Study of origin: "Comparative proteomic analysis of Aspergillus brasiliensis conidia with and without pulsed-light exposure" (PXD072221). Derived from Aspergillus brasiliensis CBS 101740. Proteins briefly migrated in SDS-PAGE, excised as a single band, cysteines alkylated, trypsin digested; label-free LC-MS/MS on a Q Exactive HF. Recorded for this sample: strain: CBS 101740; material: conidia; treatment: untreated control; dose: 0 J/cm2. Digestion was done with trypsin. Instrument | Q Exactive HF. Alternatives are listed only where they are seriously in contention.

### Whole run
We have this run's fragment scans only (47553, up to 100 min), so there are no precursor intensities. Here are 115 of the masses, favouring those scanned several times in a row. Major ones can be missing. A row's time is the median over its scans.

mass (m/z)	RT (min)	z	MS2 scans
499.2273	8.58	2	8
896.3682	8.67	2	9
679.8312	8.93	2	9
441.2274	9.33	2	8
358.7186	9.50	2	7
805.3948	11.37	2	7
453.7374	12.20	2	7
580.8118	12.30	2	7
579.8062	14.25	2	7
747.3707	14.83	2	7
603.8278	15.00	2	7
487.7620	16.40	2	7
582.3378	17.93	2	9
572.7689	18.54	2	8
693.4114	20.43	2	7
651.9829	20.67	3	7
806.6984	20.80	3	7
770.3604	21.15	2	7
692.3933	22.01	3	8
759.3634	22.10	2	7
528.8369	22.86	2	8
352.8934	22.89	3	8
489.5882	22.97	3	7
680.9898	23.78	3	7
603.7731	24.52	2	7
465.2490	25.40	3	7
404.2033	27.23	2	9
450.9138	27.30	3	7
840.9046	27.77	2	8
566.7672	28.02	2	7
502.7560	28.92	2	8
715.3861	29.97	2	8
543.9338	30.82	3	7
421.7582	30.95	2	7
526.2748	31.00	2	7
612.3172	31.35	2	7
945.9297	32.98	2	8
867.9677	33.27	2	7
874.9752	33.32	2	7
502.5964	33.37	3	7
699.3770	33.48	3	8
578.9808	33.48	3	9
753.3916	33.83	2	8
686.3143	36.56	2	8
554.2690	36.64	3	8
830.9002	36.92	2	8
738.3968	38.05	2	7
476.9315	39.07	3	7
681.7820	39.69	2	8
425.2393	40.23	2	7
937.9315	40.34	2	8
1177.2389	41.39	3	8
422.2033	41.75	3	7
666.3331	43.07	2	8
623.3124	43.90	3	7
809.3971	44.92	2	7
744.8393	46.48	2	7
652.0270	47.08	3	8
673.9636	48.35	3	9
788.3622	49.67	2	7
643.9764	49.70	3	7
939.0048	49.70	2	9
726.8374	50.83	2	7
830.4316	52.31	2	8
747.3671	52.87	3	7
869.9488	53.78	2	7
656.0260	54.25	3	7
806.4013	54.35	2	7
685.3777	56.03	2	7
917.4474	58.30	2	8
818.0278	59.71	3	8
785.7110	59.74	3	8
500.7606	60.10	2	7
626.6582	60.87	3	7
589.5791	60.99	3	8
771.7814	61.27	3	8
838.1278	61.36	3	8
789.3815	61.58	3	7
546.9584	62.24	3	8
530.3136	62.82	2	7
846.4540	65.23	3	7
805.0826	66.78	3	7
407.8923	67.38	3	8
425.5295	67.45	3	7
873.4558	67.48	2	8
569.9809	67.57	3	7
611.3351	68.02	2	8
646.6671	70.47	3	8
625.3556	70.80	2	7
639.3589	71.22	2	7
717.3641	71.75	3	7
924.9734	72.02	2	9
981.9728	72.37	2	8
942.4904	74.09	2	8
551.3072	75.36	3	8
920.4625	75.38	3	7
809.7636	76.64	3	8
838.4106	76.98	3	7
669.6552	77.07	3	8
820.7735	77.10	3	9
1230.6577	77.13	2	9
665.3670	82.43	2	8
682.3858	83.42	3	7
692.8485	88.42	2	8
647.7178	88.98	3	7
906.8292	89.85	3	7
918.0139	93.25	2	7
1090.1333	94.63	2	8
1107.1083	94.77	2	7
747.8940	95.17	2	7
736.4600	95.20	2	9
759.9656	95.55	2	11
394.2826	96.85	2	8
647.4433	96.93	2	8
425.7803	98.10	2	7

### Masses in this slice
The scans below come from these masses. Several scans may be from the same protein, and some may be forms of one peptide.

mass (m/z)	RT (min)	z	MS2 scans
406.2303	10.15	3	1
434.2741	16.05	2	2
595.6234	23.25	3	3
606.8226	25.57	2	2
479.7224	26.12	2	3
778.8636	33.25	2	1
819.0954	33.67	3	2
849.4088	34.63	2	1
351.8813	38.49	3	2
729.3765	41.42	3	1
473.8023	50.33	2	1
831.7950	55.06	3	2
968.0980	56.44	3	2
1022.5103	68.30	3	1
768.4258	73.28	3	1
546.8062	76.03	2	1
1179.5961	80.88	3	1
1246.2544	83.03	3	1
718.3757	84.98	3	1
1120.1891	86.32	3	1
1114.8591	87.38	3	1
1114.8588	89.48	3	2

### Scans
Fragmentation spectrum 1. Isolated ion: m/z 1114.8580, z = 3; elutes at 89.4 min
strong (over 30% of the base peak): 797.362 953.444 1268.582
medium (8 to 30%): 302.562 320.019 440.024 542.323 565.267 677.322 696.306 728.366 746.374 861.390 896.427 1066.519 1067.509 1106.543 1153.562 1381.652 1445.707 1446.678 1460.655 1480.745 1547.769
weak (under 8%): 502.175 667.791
Likeliest peptide: EKM[+15.9949]DLIDLDEDTIDAEVLDSLGVTMENFR - 90%
Peak assignments:
565.267,y4
696.306,y5
728.366,b6-H2O
746.374,b6
797.362,y6
861.390,b7
896.427,y7
953.444,y8
1066.519,y9
1153.562,y10
1268.582,y11
1381.652,y12
1460.655,y26-H2O^2+
1480.745,y13

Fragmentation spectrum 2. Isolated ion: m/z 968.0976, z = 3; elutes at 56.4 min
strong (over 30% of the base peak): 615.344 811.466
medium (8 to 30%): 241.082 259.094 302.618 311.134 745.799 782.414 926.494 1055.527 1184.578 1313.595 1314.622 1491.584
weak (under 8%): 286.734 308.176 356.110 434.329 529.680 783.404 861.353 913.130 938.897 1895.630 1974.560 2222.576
Likeliest peptide: EAQGEDVKMEDEEVEEEDPVPELTR - 90%
Peak assignments:
241.082,internal-EE-H2O
259.094,internal-EE
308.176,y5^2+
311.134,b3-H2O
615.344,y5
745.799,b13^2+
811.466,y7
926.494,y8
1055.527,y9
1184.578,y10

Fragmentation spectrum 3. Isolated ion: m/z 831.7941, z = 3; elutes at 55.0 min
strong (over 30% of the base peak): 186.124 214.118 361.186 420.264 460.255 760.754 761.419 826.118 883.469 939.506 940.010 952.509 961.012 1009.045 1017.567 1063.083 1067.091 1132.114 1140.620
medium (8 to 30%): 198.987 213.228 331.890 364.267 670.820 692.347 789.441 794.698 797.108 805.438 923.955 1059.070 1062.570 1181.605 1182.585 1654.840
Likeliest peptide: NVFVIGATNRPEQLDAALVRPGR - 90%
Peak assignments:
186.124,a2
214.118,b2
361.186,b3
420.264,y8^2+
460.255,b4
760.754,y21^3+
761.419,b14-H2O^2+
789.441,y14^2+
826.118,parent-NH3^3+
952.509,y18-NH3^2+
961.012,y18^2+
1009.045,y19-NH3^2+
1017.567,y19^2+
1067.091,y20^2+
1132.114,y21-NH3^2+
1140.620,y21^2+
1654.840,b15

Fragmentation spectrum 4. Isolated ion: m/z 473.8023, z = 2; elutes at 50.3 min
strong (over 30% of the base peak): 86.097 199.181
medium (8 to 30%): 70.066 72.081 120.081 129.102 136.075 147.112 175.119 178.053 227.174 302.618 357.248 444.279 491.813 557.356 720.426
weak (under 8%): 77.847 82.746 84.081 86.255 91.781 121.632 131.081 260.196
Likeliest peptide: IIYISPLK - 99%
Peak assignments:
70.066,Imm-P
84.081,Imm-K-NH3
86.097,Imm-L/I
129.102,y1-H2O
136.075,Imm-Y
147.112,y1
199.181,a2
227.174,b2
260.196,y2
357.248,y3
444.279,y4
720.426,y6

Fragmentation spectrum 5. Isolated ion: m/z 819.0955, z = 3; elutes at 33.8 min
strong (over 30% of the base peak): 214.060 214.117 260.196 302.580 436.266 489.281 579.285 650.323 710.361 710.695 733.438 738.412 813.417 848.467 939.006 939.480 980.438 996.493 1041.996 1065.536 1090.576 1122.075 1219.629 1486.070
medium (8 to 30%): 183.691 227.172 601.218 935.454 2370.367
Likeliest peptide: VNLHDASGADKKEELDTSTAILK - 90%
Peak assignments:
214.117,b2
227.172,internal-IL
260.196,y2
579.285,b5
650.323,b6
710.361,y20^3+
710.695,y20^3+ isotope
733.438,y7
738.412,y13^2+
813.417,parent-NH3^3+
848.467,y8
980.438,b10
996.493,y19^2+
1041.996,b20^2+
1219.629,y11

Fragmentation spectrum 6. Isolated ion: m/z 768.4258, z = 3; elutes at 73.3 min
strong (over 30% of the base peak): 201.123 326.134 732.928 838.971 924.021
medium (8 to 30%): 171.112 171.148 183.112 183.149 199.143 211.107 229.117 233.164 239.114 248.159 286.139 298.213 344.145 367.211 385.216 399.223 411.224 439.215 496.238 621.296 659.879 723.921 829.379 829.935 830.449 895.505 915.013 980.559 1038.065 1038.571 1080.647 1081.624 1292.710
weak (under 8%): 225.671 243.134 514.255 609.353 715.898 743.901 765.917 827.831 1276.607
Likeliest peptide: EVDIGIPDPTGRLEILSIHTK - 90%
Peak assignments:
171.112,internal-IG
201.123,a2
211.107,b2-H2O
229.117,b2
239.114,internal-HT
243.134,internal-LE
248.159,y2
286.139,internal-DIG
326.134,b3-H2O
344.145,b3
367.211,y3-H2O
385.216,y3
399.223,internal-DIGI
439.215,b4-H2O
496.238,b5-H2O
514.255,b5
723.921,y13-H2O^2+
732.928,y13^2+
830.449,y15-NH3^2+
838.971,y15^2+
895.505,y16^2+
915.013,y17-H2O^2+
924.021,y17^2+
980.559,y18^2+
1038.065,y19^2+
1038.571,y19^2+ isotope

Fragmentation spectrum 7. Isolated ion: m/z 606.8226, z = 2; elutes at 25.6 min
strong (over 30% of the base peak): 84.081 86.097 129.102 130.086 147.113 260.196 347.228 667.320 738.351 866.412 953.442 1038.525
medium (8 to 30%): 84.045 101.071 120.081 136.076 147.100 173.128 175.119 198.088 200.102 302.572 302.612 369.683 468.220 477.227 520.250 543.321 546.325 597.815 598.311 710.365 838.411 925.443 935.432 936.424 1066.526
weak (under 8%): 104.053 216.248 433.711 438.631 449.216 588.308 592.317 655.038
Likeliest peptide: RYEAFAQSLK - 99%
Peak assignments:
84.045,Imm-E-H2O
84.081,Imm-K-NH3
86.097,Imm-L/I
101.071,Imm-Q
120.081,Imm-F
129.102,y1-H2O
130.086,y1-NH3
136.076,Imm-Y
147.113,y1
200.102,internal-AQ
260.196,y2
347.228,y3
369.683,b6^2+
433.711,b7^2+
449.216,b3
468.220,b8-H2O^2+
477.227,b8^2+
520.250,b4
546.325,y5
597.815,parent-H2O^2+
598.311,parent-NH3^2+
667.320,b5
710.365,a6
738.351,b6
866.412,b7
935.432,b8-H2O
936.424,b8-NH3
953.442,b8
1038.525,y9-H2O
1066.526,b9

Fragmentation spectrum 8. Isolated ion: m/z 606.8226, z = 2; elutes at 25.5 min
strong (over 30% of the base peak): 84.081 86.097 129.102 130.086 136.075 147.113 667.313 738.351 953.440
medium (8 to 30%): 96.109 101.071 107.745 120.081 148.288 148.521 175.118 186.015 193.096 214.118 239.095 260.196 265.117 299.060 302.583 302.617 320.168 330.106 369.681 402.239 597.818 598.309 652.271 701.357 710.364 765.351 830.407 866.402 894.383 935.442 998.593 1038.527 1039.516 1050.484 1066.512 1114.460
The same precursor as scan 7 and at about the same time. The peaks in common include that scan's b5, b6, b6^2+, b7, b8, b9, y1 and y2.
Likeliest peptide: RYEAFAQSLK - 99%
Peak assignments:
84.081,Imm-K-NH3
86.097,Imm-L/I
101.071,Imm-Q
120.081,Imm-F
129.102,y1-H2O
130.086,y1-NH3
136.075,Imm-Y
147.113,y1
260.196,y2
320.168,b2
369.681,b6^2+
597.818,parent-H2O^2+
598.309,parent-NH3^2+
667.313,b5
738.351,b6
866.402,b7
935.442,b8-H2O
953.440,b8
1038.527,y9-H2O
1039.516,y9-NH3
1066.512,b9

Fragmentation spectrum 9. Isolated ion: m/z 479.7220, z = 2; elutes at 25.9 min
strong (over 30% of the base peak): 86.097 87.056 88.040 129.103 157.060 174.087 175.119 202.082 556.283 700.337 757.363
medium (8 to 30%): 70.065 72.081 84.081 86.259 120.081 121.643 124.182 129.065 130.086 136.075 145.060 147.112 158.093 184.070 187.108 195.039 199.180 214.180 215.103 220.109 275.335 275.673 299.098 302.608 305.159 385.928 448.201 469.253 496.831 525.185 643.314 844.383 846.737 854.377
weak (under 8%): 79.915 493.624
Likeliest peptide: NSGGSSFFR - 99%
Peak assignments:
87.056,a1
120.081,Imm-F
145.060,internal-SG
158.093,y1-NH3
174.087,a2
175.119,y1
184.070,b2-H2O
202.082,b2
299.098,b4-NH3
305.159,y2-NH3
469.253,y3
556.283,y4
643.314,y5
700.337,y6
757.363,y7
844.383,y8

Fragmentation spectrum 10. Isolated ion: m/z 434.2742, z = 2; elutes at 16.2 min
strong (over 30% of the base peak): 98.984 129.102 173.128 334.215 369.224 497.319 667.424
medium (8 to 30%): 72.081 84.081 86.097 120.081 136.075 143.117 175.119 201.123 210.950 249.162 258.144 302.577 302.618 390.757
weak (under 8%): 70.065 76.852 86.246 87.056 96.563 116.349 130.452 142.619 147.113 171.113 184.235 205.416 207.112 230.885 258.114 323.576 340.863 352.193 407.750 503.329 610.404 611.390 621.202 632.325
Likeliest peptide: SIGIKPPR - 99%
Peak assignments:
70.065,Imm-P
84.081,Imm-K-NH3
86.097,Imm-L/I
143.117,internal-IG-CO
171.113,internal-IG
173.128,a2
175.119,y1
201.123,b2
249.162,y4^2+
258.144,b3
334.215,y6^2+
352.193,y3-NH3
369.224,y3
390.757,y7^2+
497.319,y4
610.404,y5
667.424,y6

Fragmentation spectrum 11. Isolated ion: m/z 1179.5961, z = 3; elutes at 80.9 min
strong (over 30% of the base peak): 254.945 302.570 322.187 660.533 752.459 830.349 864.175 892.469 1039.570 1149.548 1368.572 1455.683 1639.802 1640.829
Likeliest peptide: KPNSLIVTDAVNDDNSVIALSNNTM[+15.9949]DTLQLFR with an M+2 precursor - 40% / KPNSLIVTDAVNDDN[+0.9840]SVIALSNNTM[+15.9949]DTLQLFR with an M+1 precursor - 10% / KPNSLIVTDAVN[+0.9840]DDNSVIALSNNTM[+15.9949]DTLQLFR with an M+1 precursor - 10%
A deamidated peptide is hard to tell from a heavier isotope of the unmodified one.
Peak assignments (first sequence):
322.187,y2
752.459,b7
892.469,y7
1039.570,b10
1455.683,y12
1639.802,y14

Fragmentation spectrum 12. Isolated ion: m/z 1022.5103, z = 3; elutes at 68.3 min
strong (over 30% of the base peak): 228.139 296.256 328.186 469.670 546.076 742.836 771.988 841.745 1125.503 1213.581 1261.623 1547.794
Likeliest peptide: VVEVDPPEYGIVAQDTIIHC[+57.0215]EGEPIQR with an M+2 precursor - 60%
Peak assignments:
328.186,b3
1125.503,y9
1261.623,y22^2+

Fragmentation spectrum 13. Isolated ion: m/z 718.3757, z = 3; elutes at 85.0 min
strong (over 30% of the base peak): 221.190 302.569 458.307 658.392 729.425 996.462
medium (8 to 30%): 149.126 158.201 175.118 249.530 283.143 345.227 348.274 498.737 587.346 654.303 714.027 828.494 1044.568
Likeliest peptide: FYKIDVDDLSEVAAELGIR - 99%
Peak assignments:
175.118,y1
283.143,a2
345.227,y3
458.307,y4
498.737,b8^2+
587.346,y5
654.303,b11-H2O^2+
658.392,y6
729.425,y7
828.494,y8
996.462,b8
1044.568,y10

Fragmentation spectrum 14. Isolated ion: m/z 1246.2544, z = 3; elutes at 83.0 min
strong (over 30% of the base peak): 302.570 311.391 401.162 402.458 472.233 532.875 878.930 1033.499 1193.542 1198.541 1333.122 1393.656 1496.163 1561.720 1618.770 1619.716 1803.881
Likeliest peptide: LGDDVDLETIAAETHGYVGSDLASLC[+57.0215]SEAAMQQIR with an M+1 precursor - 60%
Peak assignments:
401.162,b4
1033.499,y9
1193.542,y10
1333.122,y25^2+
1393.656,y12
1618.770,y30^2+

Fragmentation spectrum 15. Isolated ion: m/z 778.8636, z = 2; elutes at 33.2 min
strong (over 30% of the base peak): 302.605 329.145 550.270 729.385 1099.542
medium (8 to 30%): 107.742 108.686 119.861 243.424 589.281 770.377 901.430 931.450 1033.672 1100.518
Likeliest peptide: VNDEPTGDPESLAGR - 90%
Peak assignments:
329.145,b3
550.270,y11^2+
729.385,y7
901.430,y9
1099.542,y11

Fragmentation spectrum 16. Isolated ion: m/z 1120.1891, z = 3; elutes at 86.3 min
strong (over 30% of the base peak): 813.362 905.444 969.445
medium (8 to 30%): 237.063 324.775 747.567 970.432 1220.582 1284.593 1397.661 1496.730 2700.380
Relative to scan 1, the neutral mass is about 15.99 Da heavier. Moved by the same mass: that scan's y6 to 813.362, y8 to 969.445, y11 to 1284.593, y12 to 1397.661, y13 to 1496.730.
Likeliest peptide: EKM[+15.9949]DLIDLDEDTIDAEVLDSLGVTM[+15.9949]ENFR - 60%
Peak assignments:
813.362,y6
905.444,y8-CH4SO
969.445,y8
1220.582,y11-CH4SO
1284.593,y11
1397.661,y12
1496.730,y13

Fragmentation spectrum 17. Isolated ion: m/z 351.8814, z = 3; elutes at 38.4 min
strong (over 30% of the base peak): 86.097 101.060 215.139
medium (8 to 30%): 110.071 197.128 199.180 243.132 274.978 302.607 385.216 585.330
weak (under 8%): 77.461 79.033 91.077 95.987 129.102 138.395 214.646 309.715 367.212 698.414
Likeliest peptide: LEILSIHTK - 99%
Peak assignments:
86.097,Imm-L/I
110.071,Imm-H
129.102,y1-H2O
215.139,a2
243.132,b2
367.212,y3-H2O
385.216,y3
585.330,y5
698.414,y6

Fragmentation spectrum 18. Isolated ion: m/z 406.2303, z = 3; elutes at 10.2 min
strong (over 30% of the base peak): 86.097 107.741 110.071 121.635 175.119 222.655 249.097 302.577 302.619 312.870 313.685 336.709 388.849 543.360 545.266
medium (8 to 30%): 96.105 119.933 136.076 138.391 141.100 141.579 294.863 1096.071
Likeliest peptide: RSVSDVEIRR - 90%
Peak assignments:
86.097,Imm-L/I
175.119,y1
222.655,y3^2+
336.709,y5^2+
545.266,b5

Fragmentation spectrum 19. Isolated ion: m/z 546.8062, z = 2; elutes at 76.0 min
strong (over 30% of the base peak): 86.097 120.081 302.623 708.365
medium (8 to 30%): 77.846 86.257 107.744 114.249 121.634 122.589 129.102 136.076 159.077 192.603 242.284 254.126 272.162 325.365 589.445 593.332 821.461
Likeliest peptide: SALLDAFLSR - 90%
Peak assignments:
86.097,Imm-L/I
120.081,Imm-F
159.077,b2
272.162,b3
593.332,y5
708.365,y6
821.461,y7

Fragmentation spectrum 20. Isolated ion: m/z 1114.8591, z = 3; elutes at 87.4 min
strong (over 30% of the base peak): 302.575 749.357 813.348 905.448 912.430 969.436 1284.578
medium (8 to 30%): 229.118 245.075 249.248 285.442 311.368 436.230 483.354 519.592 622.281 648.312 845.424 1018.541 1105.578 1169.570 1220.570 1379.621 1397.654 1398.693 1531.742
Likeliest peptide: EKMDLIDLDEDTIDAEVLDSLGVTM[+15.9949]ENFR - 90%
Peak assignments:
229.118,internal-DL
245.075,internal-DE
436.230,y3
648.312,y5-CH4SO
749.357,y6-CH4SO
813.348,y6
905.448,y8-CH4SO
912.430,y7
969.436,y8
1169.570,y10
1284.578,y11
1397.654,y12
1531.742,b13

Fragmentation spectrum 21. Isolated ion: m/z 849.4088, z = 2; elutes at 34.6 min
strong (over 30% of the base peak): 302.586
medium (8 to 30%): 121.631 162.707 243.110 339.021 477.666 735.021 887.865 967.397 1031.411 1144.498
Likeliest peptide: VVNQLLTEM[+15.9949]DGM[+15.9949]TSK - 60%
Peak assignments:
1031.411,y9
1144.498,y10

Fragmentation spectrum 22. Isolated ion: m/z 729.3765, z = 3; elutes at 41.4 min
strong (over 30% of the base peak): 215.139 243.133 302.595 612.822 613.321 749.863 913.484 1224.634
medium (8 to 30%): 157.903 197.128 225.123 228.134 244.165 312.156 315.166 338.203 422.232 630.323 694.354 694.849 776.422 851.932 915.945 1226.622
Likeliest peptide: ELIESVQYPVDHPEKFQK - 90%
Peak assignments:
197.128,internal-PV
215.139,a2
225.123,b2-H2O
228.134,internal-VQ
243.133,b2
312.156,internal-PVD
315.166,internal-SVQ
338.203,b3-H2O
422.232,y3
612.822,y10^2+
613.321,y10^2+ isotope
630.323,internal-PEKFQ
694.354,y11^2+
749.863,y12-NH3^2+
776.422,y6
913.484,y7
915.945,y15^2+
1224.634,y10

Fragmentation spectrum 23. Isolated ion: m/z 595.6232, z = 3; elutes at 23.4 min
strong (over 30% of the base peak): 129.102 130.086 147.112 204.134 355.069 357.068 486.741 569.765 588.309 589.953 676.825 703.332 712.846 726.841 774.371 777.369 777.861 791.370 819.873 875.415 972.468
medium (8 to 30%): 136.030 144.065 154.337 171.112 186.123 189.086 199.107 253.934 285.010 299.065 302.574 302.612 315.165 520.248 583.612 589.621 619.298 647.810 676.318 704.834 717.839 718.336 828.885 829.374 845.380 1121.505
Likeliest peptide: no confident match

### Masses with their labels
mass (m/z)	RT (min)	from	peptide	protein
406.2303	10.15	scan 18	RSVSDVEIRR	Cell division control protein 48 (A0A1L9U660)
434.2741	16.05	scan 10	SIGIKPPR	Cell division control protein 48 (A0A1L9U660)
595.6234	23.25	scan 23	not assigned	-
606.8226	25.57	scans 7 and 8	RYEAFAQSLK	Cell division control protein 48 (A0A1L9U660)
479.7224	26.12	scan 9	NSGGSSFFR	Cell division control protein 48 (A0A1L9U660)
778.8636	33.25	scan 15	VNDEPTGDPESLAGR	RNA helicase (A0A1L9UIZ0)
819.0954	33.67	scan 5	VNLHDASGADKKEELDTSTAILK	Cell division control protein 48 (A0A1L9U660)
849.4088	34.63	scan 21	VVNQLLTEM[+15.9949]DGM[+15.9949]TSK (uncertain)	Cell division control protein 48 (A0A1L9U660), if the peptide is right
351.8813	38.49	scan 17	LEILSIHTK	Cell division control protein 48 (A0A1L9U660)
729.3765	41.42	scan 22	ELIESVQYPVDHPEKFQK	Cell division control protein 48 (A0A1L9U660)
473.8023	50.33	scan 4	IIYISPLK	RNA helicase (A0A1L9UIZ0)
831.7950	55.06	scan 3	NVFVIGATNRPEQLDAALVRPGR	Cell division control protein 48 (A0A1L9U660)
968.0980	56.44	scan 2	EAQGEDVKMEDEEVEEEDPVPELTR	Cell division control protein 48 (A0A1L9U660)
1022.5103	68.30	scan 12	VVEVDPPEYGIVAQDTIIHC[+57.0215]EGEPIQR with an M+2 precursor (uncertain)	Cell division control protein 48 (A0A1L9U660), if the peptide is right
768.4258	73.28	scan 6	EVDIGIPDPTGRLEILSIHTK	Cell division control protein 48 (A0A1L9U660)
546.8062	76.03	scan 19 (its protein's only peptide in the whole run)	SALLDAFLSR	Mitochondrial Rho GTPase (A0A1L9V132) (rests on one peptide)
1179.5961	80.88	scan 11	KPNSLIVTDAVNDDNSVIALSNNTM[+15.9949]DTLQLFR with an M+2 precursor (only a guess)	Cell division control protein 48 (A0A1L9U660), if the peptide is right
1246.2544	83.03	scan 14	LGDDVDLETIAAETHGYVGSDLASLC[+57.0215]SEAAMQQIR with an M+1 precursor (uncertain)	Cell division control protein 48 (A0A1L9U660), if the peptide is right
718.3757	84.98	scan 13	FYKIDVDDLSEVAAELGIR	Thioredoxin (A0A1L9UTU1)
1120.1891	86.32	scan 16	EKM[+15.9949]DLIDLDEDTIDAEVLDSLGVTM[+15.9949]ENFR (uncertain)	Cell division control protein 48 (A0A1L9U660), if the peptide is right
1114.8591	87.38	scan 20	EKMDLIDLDEDTIDAEVLDSLGVTM[+15.9949]ENFR	Cell division control protein 48 (A0A1L9U660)
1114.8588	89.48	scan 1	EKM[+15.9949]DLIDLDEDTIDAEVLDSLGVTMENFR	Cell division control protein 48 (A0A1L9U660)

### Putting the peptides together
- Scans 1, 2, 3, 5, 6, 7, 8, 9, 10, 17, 18, 20 and 22: 11 peptides of Cell division control protein 48 (ASPBRDRAFT_59151, A0A1L9U660). These scans cover residues 14-36, 250-257, 384-404, 443-471, 507-524, 635-657, 733-757 and 769-796 of its 820 residues. Scans 11, 12, 14, 16 and 21 may belong here too.
- Scans 4 and 15: 2 peptides of RNA helicase (ASPBRDRAFT_42964, A0A1L9UIZ0). These scans cover residues 29-43 and 593-600 of its 2213 residues.